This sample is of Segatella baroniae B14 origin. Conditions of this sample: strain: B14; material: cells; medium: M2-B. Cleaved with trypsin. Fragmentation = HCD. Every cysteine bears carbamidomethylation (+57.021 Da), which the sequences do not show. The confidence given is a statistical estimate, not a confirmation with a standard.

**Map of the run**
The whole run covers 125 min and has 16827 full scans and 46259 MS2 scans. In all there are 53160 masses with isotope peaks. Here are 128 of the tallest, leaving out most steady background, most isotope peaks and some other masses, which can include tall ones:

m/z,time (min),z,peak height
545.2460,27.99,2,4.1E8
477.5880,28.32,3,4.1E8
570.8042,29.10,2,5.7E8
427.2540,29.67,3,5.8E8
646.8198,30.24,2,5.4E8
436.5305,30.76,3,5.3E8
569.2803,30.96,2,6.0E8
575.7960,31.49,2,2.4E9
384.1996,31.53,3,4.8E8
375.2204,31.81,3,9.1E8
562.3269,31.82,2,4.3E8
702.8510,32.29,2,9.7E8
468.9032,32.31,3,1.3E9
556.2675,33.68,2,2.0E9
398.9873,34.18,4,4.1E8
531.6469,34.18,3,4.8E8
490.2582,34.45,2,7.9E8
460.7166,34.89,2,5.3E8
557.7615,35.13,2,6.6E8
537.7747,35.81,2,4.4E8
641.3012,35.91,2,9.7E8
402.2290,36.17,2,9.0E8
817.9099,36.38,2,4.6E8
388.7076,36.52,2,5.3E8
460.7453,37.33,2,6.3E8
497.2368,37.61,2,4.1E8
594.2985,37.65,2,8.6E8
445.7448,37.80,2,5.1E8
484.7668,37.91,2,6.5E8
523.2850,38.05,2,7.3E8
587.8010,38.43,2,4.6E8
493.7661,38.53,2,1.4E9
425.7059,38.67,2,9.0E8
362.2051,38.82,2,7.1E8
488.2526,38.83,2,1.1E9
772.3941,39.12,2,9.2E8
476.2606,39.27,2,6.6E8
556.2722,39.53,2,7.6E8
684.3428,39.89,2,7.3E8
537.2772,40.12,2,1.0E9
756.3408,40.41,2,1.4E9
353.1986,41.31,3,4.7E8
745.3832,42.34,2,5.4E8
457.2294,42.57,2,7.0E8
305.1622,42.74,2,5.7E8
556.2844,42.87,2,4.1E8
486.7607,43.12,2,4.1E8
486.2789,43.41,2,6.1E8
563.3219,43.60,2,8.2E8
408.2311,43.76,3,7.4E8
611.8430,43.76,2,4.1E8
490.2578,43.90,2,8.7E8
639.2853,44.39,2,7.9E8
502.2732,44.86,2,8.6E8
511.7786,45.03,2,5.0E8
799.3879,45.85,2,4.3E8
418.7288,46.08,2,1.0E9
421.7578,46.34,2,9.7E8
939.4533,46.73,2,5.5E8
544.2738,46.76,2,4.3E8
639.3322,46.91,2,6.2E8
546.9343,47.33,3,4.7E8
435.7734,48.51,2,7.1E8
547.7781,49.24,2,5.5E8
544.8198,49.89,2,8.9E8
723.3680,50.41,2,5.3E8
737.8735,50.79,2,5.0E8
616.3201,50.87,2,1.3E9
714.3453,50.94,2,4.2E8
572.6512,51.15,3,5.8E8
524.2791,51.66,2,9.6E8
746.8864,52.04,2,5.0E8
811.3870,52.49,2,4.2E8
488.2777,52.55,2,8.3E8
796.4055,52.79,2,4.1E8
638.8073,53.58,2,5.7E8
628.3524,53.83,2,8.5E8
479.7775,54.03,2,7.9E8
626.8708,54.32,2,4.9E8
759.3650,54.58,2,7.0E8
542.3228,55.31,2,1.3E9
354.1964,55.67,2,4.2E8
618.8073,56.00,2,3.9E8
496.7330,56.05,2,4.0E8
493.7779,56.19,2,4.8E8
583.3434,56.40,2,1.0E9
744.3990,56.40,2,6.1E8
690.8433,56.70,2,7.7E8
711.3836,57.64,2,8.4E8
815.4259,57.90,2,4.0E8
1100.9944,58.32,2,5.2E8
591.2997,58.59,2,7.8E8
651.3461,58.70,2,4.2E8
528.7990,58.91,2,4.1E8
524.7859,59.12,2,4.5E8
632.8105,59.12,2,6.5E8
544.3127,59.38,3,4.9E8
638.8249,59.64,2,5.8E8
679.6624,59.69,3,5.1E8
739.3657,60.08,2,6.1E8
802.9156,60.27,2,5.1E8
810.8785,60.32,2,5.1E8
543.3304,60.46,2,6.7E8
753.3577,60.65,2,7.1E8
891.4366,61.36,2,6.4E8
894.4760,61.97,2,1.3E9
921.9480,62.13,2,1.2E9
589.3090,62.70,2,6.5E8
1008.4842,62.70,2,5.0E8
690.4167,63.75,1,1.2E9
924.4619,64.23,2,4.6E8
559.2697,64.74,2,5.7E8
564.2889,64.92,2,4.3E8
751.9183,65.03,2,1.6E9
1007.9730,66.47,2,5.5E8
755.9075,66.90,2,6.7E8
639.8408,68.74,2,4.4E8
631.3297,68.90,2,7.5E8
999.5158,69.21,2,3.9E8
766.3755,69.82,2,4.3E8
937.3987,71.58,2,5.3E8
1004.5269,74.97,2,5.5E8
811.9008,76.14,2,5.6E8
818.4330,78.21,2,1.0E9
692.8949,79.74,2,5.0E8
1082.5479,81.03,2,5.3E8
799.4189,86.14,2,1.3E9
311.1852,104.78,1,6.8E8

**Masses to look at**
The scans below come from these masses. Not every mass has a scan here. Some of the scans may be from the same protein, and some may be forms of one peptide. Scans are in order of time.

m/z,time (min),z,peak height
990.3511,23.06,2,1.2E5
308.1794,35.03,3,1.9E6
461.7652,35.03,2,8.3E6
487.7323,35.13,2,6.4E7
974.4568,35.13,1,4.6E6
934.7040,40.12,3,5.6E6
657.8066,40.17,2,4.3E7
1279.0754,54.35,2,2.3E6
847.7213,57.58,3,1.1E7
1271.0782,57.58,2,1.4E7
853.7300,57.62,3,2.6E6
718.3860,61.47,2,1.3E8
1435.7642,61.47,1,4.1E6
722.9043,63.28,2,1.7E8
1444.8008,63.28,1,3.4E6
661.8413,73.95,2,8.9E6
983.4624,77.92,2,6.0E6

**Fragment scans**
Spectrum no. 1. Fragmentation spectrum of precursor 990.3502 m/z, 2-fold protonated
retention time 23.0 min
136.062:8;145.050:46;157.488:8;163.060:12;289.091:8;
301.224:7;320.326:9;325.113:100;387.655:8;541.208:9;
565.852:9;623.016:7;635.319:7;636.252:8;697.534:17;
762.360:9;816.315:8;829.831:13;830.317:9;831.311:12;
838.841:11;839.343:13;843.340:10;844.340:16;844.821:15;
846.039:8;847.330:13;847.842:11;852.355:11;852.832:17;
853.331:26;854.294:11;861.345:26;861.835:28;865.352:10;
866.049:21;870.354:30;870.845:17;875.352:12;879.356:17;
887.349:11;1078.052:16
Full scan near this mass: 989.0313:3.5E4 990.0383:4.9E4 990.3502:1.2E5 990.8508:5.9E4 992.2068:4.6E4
Matches: unknown

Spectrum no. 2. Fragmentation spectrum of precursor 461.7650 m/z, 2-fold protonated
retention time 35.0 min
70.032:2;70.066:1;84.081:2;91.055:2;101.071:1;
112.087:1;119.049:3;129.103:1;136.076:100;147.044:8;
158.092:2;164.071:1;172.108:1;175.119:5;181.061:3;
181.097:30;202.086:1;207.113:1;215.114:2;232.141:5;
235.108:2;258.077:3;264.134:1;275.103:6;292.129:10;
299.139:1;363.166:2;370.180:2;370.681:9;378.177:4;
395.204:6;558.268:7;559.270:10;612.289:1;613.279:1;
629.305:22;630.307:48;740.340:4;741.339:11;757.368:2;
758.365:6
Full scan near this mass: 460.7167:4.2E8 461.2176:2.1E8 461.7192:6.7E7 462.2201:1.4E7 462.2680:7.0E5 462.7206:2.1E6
Matches:
1. KEYLIEK	0.35
2. none of these	0.65
Peak assignments: 84.081 -> K-NH3 immonium; 129.103 -> y1-H2O+; 136.076 -> Y immonium
Likely also present: YQAYYGR, charge 2, m/z 460.72; its peaks: 175.119 -> y1+; 232.141 -> y2+; 292.129 -> b2+; 363.166 -> b3+; 395.204 -> y3+; 558.268 -> y4+; 629.305 -> y5+; 757.368 -> y6+

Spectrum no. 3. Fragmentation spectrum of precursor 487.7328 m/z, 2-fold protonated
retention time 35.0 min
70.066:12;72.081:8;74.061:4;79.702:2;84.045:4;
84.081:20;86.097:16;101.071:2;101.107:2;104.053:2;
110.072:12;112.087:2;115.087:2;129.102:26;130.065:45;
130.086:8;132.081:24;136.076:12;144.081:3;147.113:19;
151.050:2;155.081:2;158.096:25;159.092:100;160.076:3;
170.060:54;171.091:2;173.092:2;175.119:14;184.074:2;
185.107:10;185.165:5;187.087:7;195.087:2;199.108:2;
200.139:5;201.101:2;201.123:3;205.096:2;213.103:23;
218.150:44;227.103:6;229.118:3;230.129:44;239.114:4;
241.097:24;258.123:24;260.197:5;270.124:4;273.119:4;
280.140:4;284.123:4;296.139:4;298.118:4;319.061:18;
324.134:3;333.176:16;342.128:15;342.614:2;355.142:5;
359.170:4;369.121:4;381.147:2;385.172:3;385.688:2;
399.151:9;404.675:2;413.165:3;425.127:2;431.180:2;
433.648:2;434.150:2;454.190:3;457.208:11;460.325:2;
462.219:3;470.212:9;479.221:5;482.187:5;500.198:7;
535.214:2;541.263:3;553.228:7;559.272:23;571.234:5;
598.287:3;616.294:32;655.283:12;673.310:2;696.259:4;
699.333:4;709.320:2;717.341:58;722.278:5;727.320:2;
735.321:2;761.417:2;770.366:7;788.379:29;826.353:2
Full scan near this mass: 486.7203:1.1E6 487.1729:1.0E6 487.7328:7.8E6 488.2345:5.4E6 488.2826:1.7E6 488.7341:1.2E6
Matches:
1. WATGPEDAK	0.99
Peak assignments: 70.066 -> P immonium; 74.061 -> T immonium; 84.045 -> E-H2O immonium; 84.081 -> K-NH3 immonium; 101.107 -> K immonium; 129.102 -> y1-H2O+; 130.086 -> y1-NH3+; 147.113 -> y1+; 155.081 -> internal GP; 159.092 -> W immonium; 173.092 -> internal AT; 199.108 -> internal PE-CO; 200.139 -> y2-H2O+; 201.123 -> y2-NH3+; 218.150 -> y2+; 227.103 -> internal PE; 230.129 -> a2+; 258.123 -> b2+; 280.140 -> y5++; 284.123 -> internal GPE; 333.176 -> y3+; 342.128 -> internal PED; 359.170 -> b3+; 385.172 -> internal TGPE; 385.688 -> y8-H2O++; 399.151 -> internal GPED; 413.165 -> internal PEDA; 462.219 -> y4+; 479.221 -> precursor-NH3++; 541.263 -> y5-H2O+; 559.272 -> y5+; 598.287 -> y6-H2O+; 616.294 -> y6+; 699.333 -> y7-H2O+; 717.341 -> y7+; 770.366 -> y8-H2O+; 788.379 -> y8+

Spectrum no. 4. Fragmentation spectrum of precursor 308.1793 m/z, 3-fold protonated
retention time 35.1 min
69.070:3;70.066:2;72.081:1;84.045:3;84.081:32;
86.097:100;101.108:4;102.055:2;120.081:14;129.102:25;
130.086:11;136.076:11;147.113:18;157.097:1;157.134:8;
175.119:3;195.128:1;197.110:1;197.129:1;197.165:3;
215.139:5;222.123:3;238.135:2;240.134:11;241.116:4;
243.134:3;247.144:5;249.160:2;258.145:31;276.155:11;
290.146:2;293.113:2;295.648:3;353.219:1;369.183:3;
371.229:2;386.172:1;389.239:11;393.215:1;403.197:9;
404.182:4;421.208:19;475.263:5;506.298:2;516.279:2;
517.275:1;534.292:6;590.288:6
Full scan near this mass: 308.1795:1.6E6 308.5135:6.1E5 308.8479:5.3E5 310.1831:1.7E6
Matches:
1. KEYLIEK	0.99
Peak assignments: 84.045 -> E-H2O immonium; 84.081 -> K-NH3 immonium; 86.097 -> L/I immonium; 101.108 -> a1+; 102.055 -> E immonium; 129.102 -> y1-H2O+; 130.086 -> y1-NH3+; 136.076 -> Y immonium; 147.113 -> y1+; 215.139 -> internal IE-CO; 240.134 -> b2-H2O+; 241.116 -> b2-NH3+; 243.134 -> internal IE; 258.145 -> b2+; 276.155 -> y2+; 293.113 -> internal EY; 371.229 -> y3-H2O+; 389.239 -> y3+; 393.215 -> a3+; 403.197 -> b3-H2O+; 404.182 -> b3-NH3+; 421.208 -> b3+; 506.298 -> a4+; 516.279 -> b4-H2O+; 534.292 -> b4+

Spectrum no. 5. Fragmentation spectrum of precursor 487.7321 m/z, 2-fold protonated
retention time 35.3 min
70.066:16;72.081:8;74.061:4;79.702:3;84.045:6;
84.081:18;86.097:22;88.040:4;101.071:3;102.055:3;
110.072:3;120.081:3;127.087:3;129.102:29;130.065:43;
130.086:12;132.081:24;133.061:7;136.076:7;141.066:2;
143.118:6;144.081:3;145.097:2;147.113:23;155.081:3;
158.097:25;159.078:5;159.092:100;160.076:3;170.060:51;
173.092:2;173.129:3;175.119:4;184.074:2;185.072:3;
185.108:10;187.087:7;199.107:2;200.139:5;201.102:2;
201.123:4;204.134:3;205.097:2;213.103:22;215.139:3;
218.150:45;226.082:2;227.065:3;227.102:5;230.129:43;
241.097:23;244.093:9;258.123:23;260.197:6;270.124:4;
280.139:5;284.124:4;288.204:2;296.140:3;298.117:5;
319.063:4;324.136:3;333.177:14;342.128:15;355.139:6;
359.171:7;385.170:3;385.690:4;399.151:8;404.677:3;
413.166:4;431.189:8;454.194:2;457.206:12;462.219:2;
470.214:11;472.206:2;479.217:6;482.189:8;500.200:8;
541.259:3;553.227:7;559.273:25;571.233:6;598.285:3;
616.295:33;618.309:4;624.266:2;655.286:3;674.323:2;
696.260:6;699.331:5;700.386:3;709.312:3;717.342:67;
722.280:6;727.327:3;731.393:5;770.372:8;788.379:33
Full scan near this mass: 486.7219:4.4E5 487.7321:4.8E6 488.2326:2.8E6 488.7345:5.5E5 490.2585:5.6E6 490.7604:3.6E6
Same precursor as scan 3 and at about the same time. The peaks in common include scan 3's y2+, y3+, y4+, y5+, y5++, y6+, y7+ and y8+.
Matches:
1. WATGPEDAK	0.99
Peak assignments: 70.066 -> P immonium; 74.061 -> T immonium; 84.045 -> E-H2O immonium; 84.081 -> K-NH3 immonium; 88.040 -> D immonium; 102.055 -> E immonium; 127.087 -> internal GP-CO; 129.102 -> y1-H2O+; 130.086 -> y1-NH3+; 141.066 -> internal TG-H2O; 145.097 -> internal AT-CO; 147.113 -> y1+; 155.081 -> internal GP; 159.078 -> internal TG; 159.092 -> W immonium; 173.092 -> internal AT; 199.107 -> internal PE-CO; 200.139 -> y2-H2O+; 201.123 -> y2-NH3+; 218.150 -> y2+; 227.102 -> internal PE; 230.129 -> a2+; 258.123 -> b2+; 280.139 -> y5++; 284.124 -> internal GPE; 333.177 -> y3+; 342.128 -> internal PED; 359.171 -> b3+; 385.170 -> internal TGPE; 385.690 -> y8-H2O++; 399.151 -> internal GPED; 413.166 -> internal PEDA; 462.219 -> y4+; 479.217 -> precursor-NH3++; 541.259 -> y5-H2O+; 559.273 -> y5+; 598.285 -> y6-H2O+; 616.295 -> y6+; 699.331 -> y7-H2O+; 717.342 -> y7+; 770.372 -> y8-H2O+; 788.379 -> y8+

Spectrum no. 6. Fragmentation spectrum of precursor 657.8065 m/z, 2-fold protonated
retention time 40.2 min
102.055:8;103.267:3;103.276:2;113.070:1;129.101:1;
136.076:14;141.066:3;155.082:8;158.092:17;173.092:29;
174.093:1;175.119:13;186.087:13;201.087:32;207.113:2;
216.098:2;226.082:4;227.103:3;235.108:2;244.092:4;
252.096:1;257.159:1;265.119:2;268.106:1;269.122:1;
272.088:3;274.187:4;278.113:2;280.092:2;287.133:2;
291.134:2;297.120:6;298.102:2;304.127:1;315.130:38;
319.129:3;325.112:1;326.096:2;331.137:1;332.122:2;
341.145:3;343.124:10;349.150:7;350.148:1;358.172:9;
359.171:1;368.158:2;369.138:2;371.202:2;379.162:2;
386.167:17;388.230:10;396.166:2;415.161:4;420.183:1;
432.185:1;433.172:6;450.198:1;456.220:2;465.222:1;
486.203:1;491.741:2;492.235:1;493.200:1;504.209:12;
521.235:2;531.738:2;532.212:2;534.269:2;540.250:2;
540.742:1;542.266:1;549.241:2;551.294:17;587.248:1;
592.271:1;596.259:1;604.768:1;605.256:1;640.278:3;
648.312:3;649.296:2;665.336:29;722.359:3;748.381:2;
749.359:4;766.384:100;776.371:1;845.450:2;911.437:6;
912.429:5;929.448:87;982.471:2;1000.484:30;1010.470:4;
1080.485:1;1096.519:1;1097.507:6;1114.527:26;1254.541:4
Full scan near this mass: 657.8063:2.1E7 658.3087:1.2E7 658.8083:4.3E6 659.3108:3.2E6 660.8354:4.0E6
Matches:
1. AENAYTNYNVR	0.99
Peak assignments: 102.055 -> E immonium; 136.076 -> Y immonium; 158.092 -> y1-NH3+; 173.092 -> a2+; 174.093 -> a2+ isotope; 175.119 -> y1+; 186.087 -> internal NA; 201.087 -> b2+; 207.113 -> internal AY-CO; 216.098 -> internal TN; 226.082 -> internal EN-H2O; 235.108 -> internal AY; 244.092 -> internal EN; 257.159 -> y2-NH3+; 265.119 -> internal YT; 274.187 -> y2+; 278.113 -> internal NY; 287.133 -> a3+; 297.120 -> b3-H2O+; 298.102 -> b3-NH3+; 315.130 -> b3+; 349.150 -> internal NAY; 358.172 -> a4+; 368.158 -> b4-H2O+; 369.138 -> b4-NH3+; 371.202 -> y3-NH3+; 379.162 -> internal YTN; 386.167 -> b4+; 388.230 -> y3+; 450.198 -> internal NAYT; 456.220 -> y7-H2O++; 465.222 -> y7++; 491.741 -> y8-H2O++; 492.235 -> y8-NH3++; 493.200 -> internal TNYN; 534.269 -> y4-NH3+; 551.294 -> y4+; 648.312 -> y5-NH3+; 649.296 -> precursor-NH3++; 665.336 -> y5+; 749.359 -> y6-NH3+; 766.384 -> y6+; 911.437 -> y7-H2O+; 912.429 -> y7-NH3+; 929.448 -> y7+; 982.471 -> y8-H2O+; 1000.484 -> y8+; 1096.519 -> y9-H2O+; 1097.507 -> y9-NH3+; 1114.527 -> y9+

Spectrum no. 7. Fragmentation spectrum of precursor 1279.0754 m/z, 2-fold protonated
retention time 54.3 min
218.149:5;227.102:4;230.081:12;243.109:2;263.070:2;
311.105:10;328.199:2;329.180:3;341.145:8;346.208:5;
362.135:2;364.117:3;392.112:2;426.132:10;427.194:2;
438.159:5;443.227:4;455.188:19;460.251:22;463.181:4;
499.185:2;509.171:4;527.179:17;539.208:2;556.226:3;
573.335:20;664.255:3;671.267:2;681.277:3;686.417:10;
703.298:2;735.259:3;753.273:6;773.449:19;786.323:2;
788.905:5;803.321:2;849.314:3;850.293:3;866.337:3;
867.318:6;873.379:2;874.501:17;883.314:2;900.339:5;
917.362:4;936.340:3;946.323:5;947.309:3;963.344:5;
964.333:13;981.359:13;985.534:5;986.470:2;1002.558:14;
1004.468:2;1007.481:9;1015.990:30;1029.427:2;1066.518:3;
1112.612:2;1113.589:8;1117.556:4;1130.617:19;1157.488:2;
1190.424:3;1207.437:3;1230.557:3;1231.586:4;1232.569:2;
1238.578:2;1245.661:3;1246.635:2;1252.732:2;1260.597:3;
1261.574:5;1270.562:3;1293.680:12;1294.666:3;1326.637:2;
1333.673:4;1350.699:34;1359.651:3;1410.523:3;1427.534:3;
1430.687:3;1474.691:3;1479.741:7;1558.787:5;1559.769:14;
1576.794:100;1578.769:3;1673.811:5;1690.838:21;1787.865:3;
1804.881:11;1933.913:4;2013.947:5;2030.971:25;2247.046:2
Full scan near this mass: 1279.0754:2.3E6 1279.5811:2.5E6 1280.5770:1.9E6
Matches:
1. YM[+15.9949]DTPENNPEGYQQTSLLNQAK	0.99
Peak assignments: 218.149 -> y2+; 227.102 -> internal PE; 243.109 -> internal NQ; 263.070 -> internal M[+15.9949]D; 311.105 -> b2+; 328.199 -> y3-H2O+; 329.180 -> y3-NH3+; 341.145 -> internal PEN; 346.208 -> y3+; 362.135 -> b3-CH4SO+; 364.117 -> internal M[+15.9949]DT; 426.132 -> b3+; 443.227 -> y4-NH3+; 455.188 -> internal PENN; 460.251 -> y4+; 463.181 -> b4-CH4SO+; 499.185 -> a4+; 509.171 -> b4-H2O+; 527.179 -> b4+; 573.335 -> y5+; 686.417 -> y6+; 703.298 -> internal PEGYQQ; 735.259 -> b6-H2O+; 753.273 -> b6+; 773.449 -> y7+; 788.905 -> y14++; 803.321 -> b7-CH4SO+; 849.314 -> b7-H2O+; 850.293 -> b7-NH3+; 867.318 -> b7+; 874.501 -> y8+; 917.362 -> b8-CH4SO+; 963.344 -> b8-H2O+; 964.333 -> b8-NH3+; 981.359 -> b8+; 985.534 -> y9-NH3+; 1002.558 -> y9+; 1007.481 -> y18-NH3++; 1015.990 -> y18++; 1066.518 -> y19++; 1112.612 -> y10-H2O+; 1113.589 -> y10-NH3+; 1130.617 -> y10+; 1190.424 -> b10-NH3+; 1270.562 -> precursor-NH3++; 1293.680 -> y11+; 1333.673 -> y12-NH3+; 1350.699 -> y12+; 1410.523 -> b12-NH3+; 1427.534 -> b12+; 1479.741 -> y13+; 1558.787 -> y14-H2O+; 1559.769 -> y14-NH3+; 1576.794 -> y14+; 1673.811 -> y15-NH3+; 1690.838 -> y15+; 1787.865 -> y16-NH3+; 1804.881 -> y16+; 1933.913 -> y17+; 2013.947 -> y18-NH3+; 2030.971 -> y18+; 2247.046 -> y20+

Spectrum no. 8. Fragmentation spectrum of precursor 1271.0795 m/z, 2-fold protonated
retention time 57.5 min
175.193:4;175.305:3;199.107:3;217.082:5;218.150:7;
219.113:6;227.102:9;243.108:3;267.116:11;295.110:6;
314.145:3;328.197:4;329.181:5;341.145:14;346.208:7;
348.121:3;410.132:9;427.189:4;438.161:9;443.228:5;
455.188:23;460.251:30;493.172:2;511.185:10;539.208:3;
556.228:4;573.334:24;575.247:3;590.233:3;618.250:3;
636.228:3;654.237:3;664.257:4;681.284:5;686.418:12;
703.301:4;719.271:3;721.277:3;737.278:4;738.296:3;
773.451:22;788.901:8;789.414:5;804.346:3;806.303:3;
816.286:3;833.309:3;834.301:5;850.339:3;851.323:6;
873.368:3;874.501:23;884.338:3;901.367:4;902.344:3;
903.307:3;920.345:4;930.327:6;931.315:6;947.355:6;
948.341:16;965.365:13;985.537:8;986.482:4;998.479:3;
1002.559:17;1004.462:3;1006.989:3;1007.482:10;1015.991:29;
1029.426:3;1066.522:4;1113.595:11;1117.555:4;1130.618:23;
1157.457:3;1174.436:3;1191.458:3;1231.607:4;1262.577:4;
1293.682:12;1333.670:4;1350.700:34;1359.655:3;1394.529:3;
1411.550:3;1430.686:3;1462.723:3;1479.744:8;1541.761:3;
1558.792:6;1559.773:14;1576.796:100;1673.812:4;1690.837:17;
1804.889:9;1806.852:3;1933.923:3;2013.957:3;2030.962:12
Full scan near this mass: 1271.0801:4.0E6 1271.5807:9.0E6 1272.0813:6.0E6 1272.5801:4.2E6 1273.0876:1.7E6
Relative to scan 7, the neutral mass is about 15.99 Da lighter. Shared peaks include scan 7's y14+, y14++, y15+, y16+, y17+, y18+, y18++ and y19++. Shifted by that mass: that scan's b2+ to 295.110, b4+ to 511.185, b6+ to 737.278, b7+ to 851.323, b8+ to 965.365.
Matches:
1. YMDTPENNPEGYQQTSLLNQAK	0.99
Peak assignments: 199.107 -> internal TP; 217.082 -> internal DT; 218.150 -> y2+; 227.102 -> internal PE; 243.108 -> internal NQ; 267.116 -> a2+; 295.110 -> b2+; 314.145 -> internal NQA; 328.197 -> y3-H2O+; 329.181 -> y3-NH3+; 341.145 -> internal PEN; 346.208 -> y3+; 348.121 -> internal MDT; 443.228 -> y4-NH3+; 455.188 -> internal PENN; 460.251 -> y4+; 493.172 -> b4-H2O+; 511.185 -> b4+; 573.334 -> y5+; 575.247 -> internal PEGYQ; 590.233 -> b5-H2O+; 681.284 -> internal PENNPE; 686.418 -> y6+; 703.301 -> internal PEGYQQ; 719.271 -> b6-H2O+; 737.278 -> b6+; 773.451 -> y7+; 788.901 -> y14++; 833.309 -> b7-H2O+; 834.301 -> b7-NH3+; 851.323 -> b7+; 874.501 -> y8+; 947.355 -> b8-H2O+; 948.341 -> b8-NH3+; 965.365 -> b8+; 985.537 -> y9-NH3+; 1002.559 -> y9+; 1006.989 -> y18-H2O++; 1007.482 -> y18-NH3++; 1015.991 -> y18++; 1066.522 -> y19++; 1113.595 -> y10-NH3+; 1130.618 -> y10+; 1174.436 -> b10-NH3+; 1191.458 -> b10+; 1262.577 -> precursor-NH3++; 1293.682 -> y11+; 1333.670 -> y12-NH3+; 1350.700 -> y12+; 1394.529 -> b12-NH3+; 1411.550 -> b12+; 1462.723 -> y13-NH3+; 1479.744 -> y13+; 1558.792 -> y14-H2O+; 1559.773 -> y14-NH3+; 1576.796 -> y14+; 1673.812 -> y15-NH3+; 1690.837 -> y15+; 1804.889 -> y16+; 1933.923 -> y17+; 2013.957 -> y18-NH3+; 2030.962 -> y18+

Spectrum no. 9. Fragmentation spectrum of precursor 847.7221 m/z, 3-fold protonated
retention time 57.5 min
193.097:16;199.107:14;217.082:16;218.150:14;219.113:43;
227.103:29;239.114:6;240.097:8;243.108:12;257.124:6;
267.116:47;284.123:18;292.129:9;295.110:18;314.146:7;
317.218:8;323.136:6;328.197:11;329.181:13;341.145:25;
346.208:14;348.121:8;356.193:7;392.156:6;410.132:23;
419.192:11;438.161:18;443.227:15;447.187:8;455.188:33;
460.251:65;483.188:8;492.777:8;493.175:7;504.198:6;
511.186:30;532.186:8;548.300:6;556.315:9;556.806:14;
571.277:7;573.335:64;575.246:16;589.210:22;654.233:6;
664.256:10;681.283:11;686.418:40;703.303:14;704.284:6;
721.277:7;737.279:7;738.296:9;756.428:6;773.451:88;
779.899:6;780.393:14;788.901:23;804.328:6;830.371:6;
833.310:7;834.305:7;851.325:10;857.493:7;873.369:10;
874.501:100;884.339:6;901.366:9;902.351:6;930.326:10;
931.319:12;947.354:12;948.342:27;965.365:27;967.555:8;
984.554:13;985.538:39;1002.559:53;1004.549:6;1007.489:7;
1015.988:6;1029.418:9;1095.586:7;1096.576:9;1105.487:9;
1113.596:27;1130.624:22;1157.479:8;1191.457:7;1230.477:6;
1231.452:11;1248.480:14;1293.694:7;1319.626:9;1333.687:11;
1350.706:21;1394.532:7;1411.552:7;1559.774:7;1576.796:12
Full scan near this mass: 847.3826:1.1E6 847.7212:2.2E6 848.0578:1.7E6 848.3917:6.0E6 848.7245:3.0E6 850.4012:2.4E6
The same neutral mass as scan 8, in a different charge state and at about the same time. Shared peaks include scan 8's y7+, y8+, y9+, y10+, y12+, y14+, y14++ and y18++.
Matches:
1. YMDTPENNPEGYQQTSLLNQAK	0.99
Peak assignments: 199.107 -> internal TP; 217.082 -> internal DT; 218.150 -> y2+; 227.103 -> internal PE; 243.108 -> internal NQ; 257.124 -> internal QQ; 267.116 -> a2+; 284.123 -> internal PEG; 292.129 -> internal YQ; 295.110 -> b2+; 314.146 -> internal NQA; 323.136 -> internal PEN-H2O; 328.197 -> y3-H2O+; 329.181 -> y3-NH3+; 341.145 -> internal PEN; 346.208 -> y3+; 348.121 -> internal MDT; 356.193 -> internal LNQ; 443.227 -> y4-NH3+; 447.187 -> internal PEGY; 455.188 -> internal PENN; 460.251 -> y4+; 483.188 -> a4+; 492.777 -> y9-H2O++; 493.175 -> b4-H2O+; 511.186 -> b4+; 556.806 -> y10-H2O++; 573.335 -> y5+; 575.246 -> internal PEGYQ; 681.283 -> internal PENNPE; 686.418 -> y6+; 703.303 -> internal PEGYQQ; 737.279 -> b6+; 756.428 -> y7-NH3+; 773.451 -> y7+; 779.899 -> y14-H2O++; 780.393 -> y14-NH3++; 788.901 -> y14++; 833.310 -> b7-H2O+; 851.325 -> b7+; 874.501 -> y8+; 947.354 -> b8-H2O+; 948.342 -> b8-NH3+; 965.365 -> b8+; 984.554 -> y9-H2O+; 985.538 -> y9-NH3+; 1002.559 -> y9+; 1015.988 -> y18++; 1113.596 -> y10-NH3+; 1130.624 -> y10+; 1191.457 -> b10+; 1230.477 -> b11-H2O+; 1231.452 -> b11-NH3+; 1248.480 -> b11+; 1350.706 -> y12+; 1394.532 -> b12-NH3+; 1411.552 -> b12+; 1559.774 -> y14-NH3+; 1576.796 -> y14+

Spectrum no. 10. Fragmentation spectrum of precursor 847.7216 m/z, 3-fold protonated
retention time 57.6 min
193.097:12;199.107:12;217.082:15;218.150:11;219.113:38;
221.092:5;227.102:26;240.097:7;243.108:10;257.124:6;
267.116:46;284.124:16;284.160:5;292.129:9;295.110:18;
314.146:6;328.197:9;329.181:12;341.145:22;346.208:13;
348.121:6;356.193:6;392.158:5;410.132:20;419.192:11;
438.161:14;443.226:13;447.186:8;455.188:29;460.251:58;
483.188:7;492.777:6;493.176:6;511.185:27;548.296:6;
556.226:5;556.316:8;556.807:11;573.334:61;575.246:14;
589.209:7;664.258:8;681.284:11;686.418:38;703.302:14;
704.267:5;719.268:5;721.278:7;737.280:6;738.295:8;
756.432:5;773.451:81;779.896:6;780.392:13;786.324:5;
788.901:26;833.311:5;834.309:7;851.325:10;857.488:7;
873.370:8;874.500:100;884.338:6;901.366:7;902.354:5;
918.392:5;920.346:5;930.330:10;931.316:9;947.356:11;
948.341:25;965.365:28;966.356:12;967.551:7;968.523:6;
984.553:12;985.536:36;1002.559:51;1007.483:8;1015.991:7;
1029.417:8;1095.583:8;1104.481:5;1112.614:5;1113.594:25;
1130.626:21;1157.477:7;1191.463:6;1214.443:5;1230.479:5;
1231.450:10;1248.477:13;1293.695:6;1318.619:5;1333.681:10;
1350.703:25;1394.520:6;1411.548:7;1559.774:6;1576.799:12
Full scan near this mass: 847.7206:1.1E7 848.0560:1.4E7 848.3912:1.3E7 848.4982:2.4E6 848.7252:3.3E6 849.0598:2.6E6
The same neutral mass as scan 8, at another charge and at about the same time. Shared peaks include that scan's y7+, y8+, y9+, y10+, y12+, y14+, y14++ and y18++.
Matches:
1. YMDTPENNPEGYQQTSLLNQAK	0.99
Peak assignments: 193.097 -> internal GY-CO; 199.107 -> internal TP; 217.082 -> internal DT; 218.150 -> y2+; 221.092 -> internal GY; 227.102 -> internal PE; 243.108 -> internal NQ; 257.124 -> internal QQ; 267.116 -> a2+; 284.124 -> internal PEG; 292.129 -> internal YQ; 295.110 -> b2+; 314.146 -> internal NQA; 328.197 -> y3-H2O+; 329.181 -> y3-NH3+; 341.145 -> internal PEN; 346.208 -> y3+; 348.121 -> internal MDT; 356.193 -> internal LNQ; 443.226 -> y4-NH3+; 447.186 -> internal PEGY; 455.188 -> internal PENN; 460.251 -> y4+; 483.188 -> a4+; 492.777 -> y9-H2O++; 493.176 -> b4-H2O+; 511.185 -> b4+; 556.807 -> y10-H2O++; 573.334 -> y5+; 575.246 -> internal PEGYQ; 681.284 -> internal PENNPE; 686.418 -> y6+; 703.302 -> internal PEGYQQ; 719.268 -> b6-H2O+; 737.280 -> b6+; 756.432 -> y7-NH3+; 773.451 -> y7+; 779.896 -> y14-H2O++; 780.392 -> y14-NH3++; 788.901 -> y14++; 833.311 -> b7-H2O+; 851.325 -> b7+; 874.500 -> y8+; 947.356 -> b8-H2O+; 948.341 -> b8-NH3+; 965.365 -> b8+; 984.553 -> y9-H2O+; 985.536 -> y9-NH3+; 1002.559 -> y9+; 1007.483 -> y18-NH3++; 1015.991 -> y18++; 1112.614 -> y10-H2O+; 1113.594 -> y10-NH3+; 1130.626 -> y10+; 1191.463 -> b10+; 1230.479 -> b11-H2O+; 1231.450 -> b11-NH3+; 1248.477 -> b11+; 1333.681 -> y12-NH3+; 1350.703 -> y12+; 1394.520 -> b12-NH3+; 1411.548 -> b12+; 1559.774 -> y14-NH3+; 1576.799 -> y14+

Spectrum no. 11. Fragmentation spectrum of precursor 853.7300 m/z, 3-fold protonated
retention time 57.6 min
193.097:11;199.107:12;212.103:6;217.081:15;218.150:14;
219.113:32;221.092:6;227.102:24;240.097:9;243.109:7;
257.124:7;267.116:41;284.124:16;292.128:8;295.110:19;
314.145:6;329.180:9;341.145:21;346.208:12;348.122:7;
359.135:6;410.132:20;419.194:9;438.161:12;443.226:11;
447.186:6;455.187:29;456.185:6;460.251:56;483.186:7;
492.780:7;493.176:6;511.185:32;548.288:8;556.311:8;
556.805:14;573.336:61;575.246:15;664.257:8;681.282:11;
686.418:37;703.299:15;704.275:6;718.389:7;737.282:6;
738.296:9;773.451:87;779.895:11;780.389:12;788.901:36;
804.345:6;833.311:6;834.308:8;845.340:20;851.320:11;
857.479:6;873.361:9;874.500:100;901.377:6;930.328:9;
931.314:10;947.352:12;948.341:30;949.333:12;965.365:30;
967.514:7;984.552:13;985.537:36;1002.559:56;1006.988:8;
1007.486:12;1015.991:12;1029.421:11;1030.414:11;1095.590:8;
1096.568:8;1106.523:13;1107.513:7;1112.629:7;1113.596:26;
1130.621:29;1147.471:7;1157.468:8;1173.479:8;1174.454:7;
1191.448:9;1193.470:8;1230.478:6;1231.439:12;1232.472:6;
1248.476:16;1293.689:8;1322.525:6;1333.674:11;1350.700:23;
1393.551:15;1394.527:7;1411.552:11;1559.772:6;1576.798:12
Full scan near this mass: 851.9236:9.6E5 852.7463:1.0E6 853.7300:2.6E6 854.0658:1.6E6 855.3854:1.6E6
Matches:
1. YMDTPENNP[+15.9949]EGYQQTSLLNQAK picked at isotope +2	0.90
Peak assignments: 193.097 -> internal GY-CO; 199.107 -> internal TP; 217.081 -> internal DT; 218.150 -> y2+; 221.092 -> internal GY; 227.102 -> internal PE; 243.109 -> internal NQ; 257.124 -> internal QQ; 267.116 -> a2+; 292.128 -> internal YQ; 295.110 -> b2+; 314.145 -> internal NQA; 329.180 -> y3-NH3+; 341.145 -> internal PEN; 346.208 -> y3+; 348.122 -> internal MDT; 410.132 -> b3+; 443.226 -> y4-NH3+; 455.187 -> internal PENN; 460.251 -> y4+; 492.780 -> y9-H2O++; 493.176 -> b4-H2O+; 511.185 -> b4+; 556.311 -> y5-NH3+; 556.805 -> y10-H2O++; 573.336 -> y5+; 686.418 -> y6+; 737.282 -> b6+; 773.451 -> y7+; 833.311 -> b7-H2O+; 834.308 -> b7-H2O+ isotope; 851.320 -> b7+; 857.479 -> y8-NH3+; 874.500 -> y8+; 947.352 -> b8-H2O+; 948.341 -> b8-NH3+; 965.365 -> b8+; 984.552 -> y9-H2O+; 985.537 -> y9-NH3+; 1002.559 -> y9+; 1113.596 -> y10-NH3+; 1130.621 -> y10+; 1293.689 -> y11+; 1333.674 -> y12-NH3+; 1350.700 -> y12+

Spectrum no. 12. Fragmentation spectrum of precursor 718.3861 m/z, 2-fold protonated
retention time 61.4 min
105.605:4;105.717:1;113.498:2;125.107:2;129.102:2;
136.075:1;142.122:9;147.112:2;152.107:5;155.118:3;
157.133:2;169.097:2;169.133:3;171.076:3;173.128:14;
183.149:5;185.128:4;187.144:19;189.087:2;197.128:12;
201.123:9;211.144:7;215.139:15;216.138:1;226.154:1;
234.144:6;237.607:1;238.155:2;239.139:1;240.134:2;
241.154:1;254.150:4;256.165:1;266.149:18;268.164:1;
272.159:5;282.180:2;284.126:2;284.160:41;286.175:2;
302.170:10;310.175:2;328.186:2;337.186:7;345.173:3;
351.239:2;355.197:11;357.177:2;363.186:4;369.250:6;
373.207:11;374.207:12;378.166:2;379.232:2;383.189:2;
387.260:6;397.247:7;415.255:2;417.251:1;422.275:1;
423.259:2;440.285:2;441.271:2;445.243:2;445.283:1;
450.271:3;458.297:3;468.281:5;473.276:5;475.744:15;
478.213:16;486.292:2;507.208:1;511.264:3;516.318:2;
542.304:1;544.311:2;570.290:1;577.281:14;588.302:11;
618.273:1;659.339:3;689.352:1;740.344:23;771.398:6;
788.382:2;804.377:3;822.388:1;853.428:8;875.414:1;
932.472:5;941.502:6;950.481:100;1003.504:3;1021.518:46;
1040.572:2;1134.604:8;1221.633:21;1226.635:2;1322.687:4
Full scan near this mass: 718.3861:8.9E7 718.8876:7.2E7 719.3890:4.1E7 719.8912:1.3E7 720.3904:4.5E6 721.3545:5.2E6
Matches:
1. LTSIAPLYVDESK	0.99
Peak assignments: 129.102 -> y1-H2O+; 136.075 -> Y immonium; 147.112 -> y1+; 157.133 -> internal IA-CO; 169.097 -> internal AP; 171.076 -> internal TS-H2O; 173.128 -> internal SI-CO; 185.128 -> internal IA; 187.144 -> a2+; 189.087 -> internal TS; 197.128 -> b2-H2O+; 201.123 -> internal SI; 215.139 -> b2+; 234.144 -> y2+; 254.150 -> internal SIA-H2O; 272.159 -> internal SIA; 282.180 -> internal IAP; 284.160 -> b3-H2O+; 302.170 -> b3+; 345.173 -> y3-H2O+; 363.186 -> y3+; 373.207 -> internal TSIA; 374.207 -> internal PLY; 378.166 -> internal YVD; 387.260 -> a4+; 397.247 -> b4-H2O+; 415.255 -> b4+; 445.243 -> internal APLY; 458.297 -> a5+; 468.281 -> b5-H2O+; 473.276 -> internal PLYV; 475.744 -> y8++; 478.213 -> y4+; 486.292 -> b5+; 507.208 -> internal YVDE; 511.264 -> y9++; 577.281 -> y5+; 588.302 -> internal PLYVD; 740.344 -> y6+; 853.428 -> y7+; 932.472 -> y8-H2O+; 950.481 -> y8+; 1003.504 -> y9-H2O+; 1021.518 -> y9+; 1134.604 -> y10+; 1221.633 -> y11+; 1322.687 -> y12+
Likely also present: LPDAVGIPEEQLR, charge 2, m/z 718.89; its peaks: 211.144 -> b2+; 771.398 -> y6+; 941.502 -> y8+; 1040.572 -> y9+; 1226.635 -> y11+

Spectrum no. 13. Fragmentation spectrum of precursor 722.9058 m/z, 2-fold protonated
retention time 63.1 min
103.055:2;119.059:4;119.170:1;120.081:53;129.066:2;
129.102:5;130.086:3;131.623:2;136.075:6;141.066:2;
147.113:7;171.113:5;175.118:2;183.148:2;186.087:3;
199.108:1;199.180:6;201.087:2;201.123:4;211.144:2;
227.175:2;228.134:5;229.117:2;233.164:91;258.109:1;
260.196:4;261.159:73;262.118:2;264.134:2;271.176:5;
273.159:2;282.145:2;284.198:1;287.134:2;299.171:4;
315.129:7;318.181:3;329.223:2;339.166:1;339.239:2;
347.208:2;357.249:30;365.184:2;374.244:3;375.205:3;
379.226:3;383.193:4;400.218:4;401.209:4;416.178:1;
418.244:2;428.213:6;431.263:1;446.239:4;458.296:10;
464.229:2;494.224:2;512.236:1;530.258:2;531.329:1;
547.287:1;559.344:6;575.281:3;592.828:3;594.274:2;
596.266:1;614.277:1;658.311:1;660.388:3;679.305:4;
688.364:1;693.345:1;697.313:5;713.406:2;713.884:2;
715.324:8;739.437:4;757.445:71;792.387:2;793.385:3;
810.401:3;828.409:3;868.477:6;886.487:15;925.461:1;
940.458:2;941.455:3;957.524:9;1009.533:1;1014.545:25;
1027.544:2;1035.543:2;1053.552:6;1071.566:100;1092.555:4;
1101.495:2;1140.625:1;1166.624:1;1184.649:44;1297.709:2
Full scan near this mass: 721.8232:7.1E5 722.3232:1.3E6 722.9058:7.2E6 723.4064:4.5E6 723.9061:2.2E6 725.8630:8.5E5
Matches:
1. FLIGGAEPTTTPLK	0.99
Peak assignments: 120.081 -> F immonium; 129.066 -> internal GA; 129.102 -> y1-H2O+; 130.086 -> y1-NH3+; 147.113 -> y1+; 171.113 -> internal IG; 183.148 -> internal PL-CO; 186.087 -> internal GGA; 199.108 -> internal PT; 199.180 -> internal LI-CO; 201.087 -> internal AE; 211.144 -> internal PL; 227.175 -> internal LI; 228.134 -> internal IGG; 233.164 -> a2+; 258.109 -> internal GAE; 260.196 -> y2+; 261.159 -> b2+; 284.198 -> internal LIG; 299.171 -> internal IGGA; 315.129 -> internal GGAE; 339.239 -> y3-H2O+; 357.249 -> y3+; 374.244 -> b3+; 379.226 -> y7++; 431.263 -> b4+; 458.296 -> y4+; 559.344 -> y5+; 592.828 -> y12++; 660.388 -> y6+; 688.364 -> b7+; 739.437 -> y7-H2O+; 757.445 -> y7+; 868.477 -> y8-H2O+; 886.487 -> y8+; 957.524 -> y9+; 1014.545 -> y10+; 1053.552 -> y11-H2O+; 1071.566 -> y11+; 1184.649 -> y12+

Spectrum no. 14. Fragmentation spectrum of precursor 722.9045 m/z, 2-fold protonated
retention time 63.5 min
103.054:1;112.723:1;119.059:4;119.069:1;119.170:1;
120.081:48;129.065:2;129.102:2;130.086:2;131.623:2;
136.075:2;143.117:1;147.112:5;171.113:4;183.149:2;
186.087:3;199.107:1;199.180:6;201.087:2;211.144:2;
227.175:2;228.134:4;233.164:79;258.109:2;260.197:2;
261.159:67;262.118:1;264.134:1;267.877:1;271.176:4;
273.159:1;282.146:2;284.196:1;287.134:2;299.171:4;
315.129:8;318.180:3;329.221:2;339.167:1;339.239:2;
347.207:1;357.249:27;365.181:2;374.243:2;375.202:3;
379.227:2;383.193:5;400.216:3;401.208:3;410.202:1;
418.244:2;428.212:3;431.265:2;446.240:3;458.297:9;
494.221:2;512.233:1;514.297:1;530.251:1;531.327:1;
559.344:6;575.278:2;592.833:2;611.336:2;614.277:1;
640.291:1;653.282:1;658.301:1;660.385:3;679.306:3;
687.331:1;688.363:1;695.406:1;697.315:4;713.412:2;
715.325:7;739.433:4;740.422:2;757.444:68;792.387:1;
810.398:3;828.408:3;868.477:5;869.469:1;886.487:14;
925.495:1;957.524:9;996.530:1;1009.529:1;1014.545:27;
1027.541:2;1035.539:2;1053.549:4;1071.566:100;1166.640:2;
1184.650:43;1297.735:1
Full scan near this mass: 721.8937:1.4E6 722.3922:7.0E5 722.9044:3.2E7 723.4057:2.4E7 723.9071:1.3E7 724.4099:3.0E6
Same precursor as scan 13 and at about the same time. Shared peaks include scan 13's y7+, y7++, y8+, y9+, y10+, y11+, y12+ and y12++.
Matches:
1. FLIGGAEPTTTPLK	0.99
Peak assignments: 120.081 -> F immonium; 129.065 -> internal GA; 129.102 -> y1-H2O+; 130.086 -> y1-NH3+; 143.117 -> internal IG-CO; 147.112 -> y1+; 171.113 -> internal IG; 183.149 -> internal PL-CO; 186.087 -> internal GGA; 199.107 -> internal PT; 199.180 -> internal LI-CO; 201.087 -> internal AE; 211.144 -> internal PL; 227.175 -> internal LI; 228.134 -> internal IGG; 233.164 -> a2+; 258.109 -> internal GAE; 260.197 -> y2+; 261.159 -> b2+; 284.196 -> internal LIG; 299.171 -> internal IGGA; 315.129 -> internal GGAE; 339.239 -> y3-H2O+; 357.249 -> y3+; 374.243 -> b3+; 379.227 -> y7++; 431.265 -> b4+; 458.297 -> y4+; 559.344 -> y5+; 592.833 -> y12++; 611.336 -> internal PTTTPL; 660.385 -> y6+; 688.363 -> b7+; 739.433 -> y7-H2O+; 740.422 -> y7-NH3+; 757.444 -> y7+; 868.477 -> y8-H2O+; 886.487 -> y8+; 957.524 -> y9+; 996.530 -> y10-H2O+; 1014.545 -> y10+; 1053.549 -> y11-H2O+; 1071.566 -> y11+; 1166.640 -> y12-H2O+; 1184.650 -> y12+; 1297.735 -> y13+

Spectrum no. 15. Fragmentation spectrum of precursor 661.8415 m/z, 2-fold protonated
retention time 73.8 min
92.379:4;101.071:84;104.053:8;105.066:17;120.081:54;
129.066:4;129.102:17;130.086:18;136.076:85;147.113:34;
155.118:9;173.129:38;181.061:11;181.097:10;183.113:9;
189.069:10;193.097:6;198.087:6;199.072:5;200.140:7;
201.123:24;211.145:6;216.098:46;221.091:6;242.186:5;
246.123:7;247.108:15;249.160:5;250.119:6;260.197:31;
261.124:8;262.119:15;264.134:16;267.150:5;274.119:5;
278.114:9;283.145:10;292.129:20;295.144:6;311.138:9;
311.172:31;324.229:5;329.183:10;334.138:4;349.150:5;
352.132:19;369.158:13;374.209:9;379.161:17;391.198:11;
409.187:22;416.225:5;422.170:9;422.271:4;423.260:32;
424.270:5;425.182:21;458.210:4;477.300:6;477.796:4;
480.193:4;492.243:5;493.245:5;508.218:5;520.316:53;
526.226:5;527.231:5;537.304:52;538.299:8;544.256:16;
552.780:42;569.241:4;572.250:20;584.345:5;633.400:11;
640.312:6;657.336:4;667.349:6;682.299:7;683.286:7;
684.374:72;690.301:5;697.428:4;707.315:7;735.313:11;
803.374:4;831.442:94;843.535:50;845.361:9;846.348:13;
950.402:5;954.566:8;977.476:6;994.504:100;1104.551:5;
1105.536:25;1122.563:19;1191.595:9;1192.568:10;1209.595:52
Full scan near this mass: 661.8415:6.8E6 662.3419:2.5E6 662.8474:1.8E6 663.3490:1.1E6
Matches:
1. ISQYFFNYLK	0.99
Peak assignments: 101.071 -> Q immonium; 120.081 -> F immonium; 129.102 -> y1-H2O+; 130.086 -> y1-NH3+; 136.076 -> Y immonium; 147.113 -> y1+; 173.129 -> a2+; 183.113 -> b2-H2O+; 198.087 -> internal SQ-H2O; 201.123 -> b2+; 216.098 -> internal SQ; 242.186 -> y2-H2O+; 250.119 -> internal NY-CO; 260.197 -> y2+; 262.119 -> internal FN; 264.134 -> internal QY-CO; 267.150 -> internal FF-CO; 278.114 -> internal NY; 283.145 -> internal YF-CO; 292.129 -> internal QY; 295.144 -> internal FF; 311.138 -> internal YF; 311.172 -> b3-H2O+; 329.183 -> b3+; 379.161 -> internal SQY; 391.198 -> internal NYL; 409.187 -> internal FFN; 416.225 -> y6++; 423.260 -> y3+; 425.182 -> internal FNY; 458.210 -> internal YFF; 492.243 -> b4+; 526.226 -> internal SQYF; 537.304 -> y4+; 572.250 -> internal YFFN; 667.349 -> y5-NH3+; 684.374 -> y5+; 831.442 -> y6+; 977.476 -> y7-NH3+; 994.504 -> y7+; 1105.536 -> y8-NH3+; 1122.563 -> y8+; 1192.568 -> y9-NH3+; 1209.595 -> y9+
Likely also present: MGYQPILPYLK, charge 2, m/z 661.86; its peaks: 189.069 -> b2+; 352.132 -> b3+; 480.193 -> b4+; 520.316 -> y4+; 633.400 -> y5+; 843.535 -> y7+

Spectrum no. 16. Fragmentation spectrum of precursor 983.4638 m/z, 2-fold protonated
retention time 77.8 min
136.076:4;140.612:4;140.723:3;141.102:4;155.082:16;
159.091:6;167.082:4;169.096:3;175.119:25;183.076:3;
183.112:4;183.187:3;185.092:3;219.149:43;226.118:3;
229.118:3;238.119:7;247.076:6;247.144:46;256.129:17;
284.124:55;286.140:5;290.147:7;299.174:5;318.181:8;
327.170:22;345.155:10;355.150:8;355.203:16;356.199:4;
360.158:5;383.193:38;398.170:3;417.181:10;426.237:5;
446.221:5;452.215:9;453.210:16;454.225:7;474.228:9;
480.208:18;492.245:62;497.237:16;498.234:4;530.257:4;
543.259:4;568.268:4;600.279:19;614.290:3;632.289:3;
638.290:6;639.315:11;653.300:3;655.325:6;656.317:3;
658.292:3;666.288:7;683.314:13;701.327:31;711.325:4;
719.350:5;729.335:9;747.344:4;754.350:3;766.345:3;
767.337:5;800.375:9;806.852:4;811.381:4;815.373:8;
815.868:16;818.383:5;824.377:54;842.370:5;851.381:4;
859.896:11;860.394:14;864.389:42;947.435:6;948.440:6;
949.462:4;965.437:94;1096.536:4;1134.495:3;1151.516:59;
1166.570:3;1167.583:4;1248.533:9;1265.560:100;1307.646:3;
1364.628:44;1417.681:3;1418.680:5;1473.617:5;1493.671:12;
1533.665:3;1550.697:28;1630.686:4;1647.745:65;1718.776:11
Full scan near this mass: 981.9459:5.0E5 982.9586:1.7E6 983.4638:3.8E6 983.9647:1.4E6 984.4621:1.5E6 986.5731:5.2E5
Matches:
1. VFAPGEVNWTYTFYDR picked at isotope +1	0.99
Peak assignments: 136.076 -> Y immonium; 141.102 -> internal AP-CO; 155.082 -> internal PG; 159.091 -> W immonium; 169.096 -> internal AP; 175.119 -> y1+; 219.149 -> a2+; 226.118 -> internal APG; 229.118 -> internal EV; 247.144 -> b2+; 284.124 -> internal PGE; 286.140 -> internal GEV; 290.147 -> y2+; 318.181 -> b3+; 383.193 -> internal PGEV; 453.210 -> y3+; 497.237 -> internal PGEVN; 600.279 -> y4+; 683.314 -> y5-H2O+; 701.327 -> y5+; 747.344 -> y11++; 767.337 -> y12-NH3++; 815.373 -> y13-H2O++; 815.868 -> y13-NH3++; 824.377 -> y13++; 851.381 -> y14-NH3++; 859.896 -> y14++; 860.394 -> y14++ isotope; 864.389 -> y6+; 947.435 -> y7-H2O+; 948.440 -> y7-H2O+ isotope; 965.437 -> y7+; 1134.495 -> y8-NH3+; 1151.516 -> y8+; 1248.533 -> y9-NH3+; 1265.560 -> y9+; 1364.628 -> y10+; 1493.671 -> y11+; 1533.665 -> y12-NH3+; 1550.697 -> y12+; 1647.745 -> y13+; 1718.776 -> y14+

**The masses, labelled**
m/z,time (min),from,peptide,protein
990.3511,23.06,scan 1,not assigned,-
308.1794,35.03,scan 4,KEYLIEK,kduI
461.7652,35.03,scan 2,KEYLIEK (only a guess),"kduI, if the peptide is right"
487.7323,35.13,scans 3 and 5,WATGPEDAK,kduI
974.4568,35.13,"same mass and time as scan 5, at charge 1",WATGPEDAK,kduI
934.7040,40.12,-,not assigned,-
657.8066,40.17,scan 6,AENAYTNYNVR,kduI
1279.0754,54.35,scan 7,YM[+15.9949]DTPENNPEGYQQTSLLNQAK,Dipeptidyl peptidase IV (D8DT96)
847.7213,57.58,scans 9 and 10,YMDTPENNPEGYQQTSLLNQAK,Dipeptidyl peptidase IV (D8DT96)
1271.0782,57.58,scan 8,YMDTPENNPEGYQQTSLLNQAK,Dipeptidyl peptidase IV (D8DT96)
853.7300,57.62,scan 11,YMDTPENNP[+15.9949]EGYQQTSLLNQAK picked at isotope +2,Dipeptidyl peptidase IV (D8DT96)
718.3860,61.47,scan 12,LTSIAPLYVDESK,kduI
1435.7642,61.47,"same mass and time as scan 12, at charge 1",LTSIAPLYVDESK,kduI
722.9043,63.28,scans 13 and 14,FLIGGAEPTTTPLK,kduI
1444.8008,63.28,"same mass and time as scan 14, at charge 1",FLIGGAEPTTTPLK,kduI
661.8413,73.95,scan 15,ISQYFFNYLK,Dipeptidyl peptidase IV (D8DT96)
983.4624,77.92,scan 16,VFAPGEVNWTYTFYDR picked at isotope +1,kduI

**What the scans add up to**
- Scans 3, 4, 5, 6, 12, 13, 14 and 16: 6 peptides of 4-deoxy-L-threo-5-hexosulose-uronate ketol-isomerase (kduI, D8DVQ3, Segatella baroniae). These scans cover residues 29-48 and 57-106 of its 321 residues. Scan 2 may belong here too.
- Scans 7, 8, 9, 10, 11 and 15: 2 peptides of Dipeptidyl peptidase IV (PBR_2849, D8DT96, Segatella baroniae). These scans cover residues 607-628 and 688-697 of its 697 residues.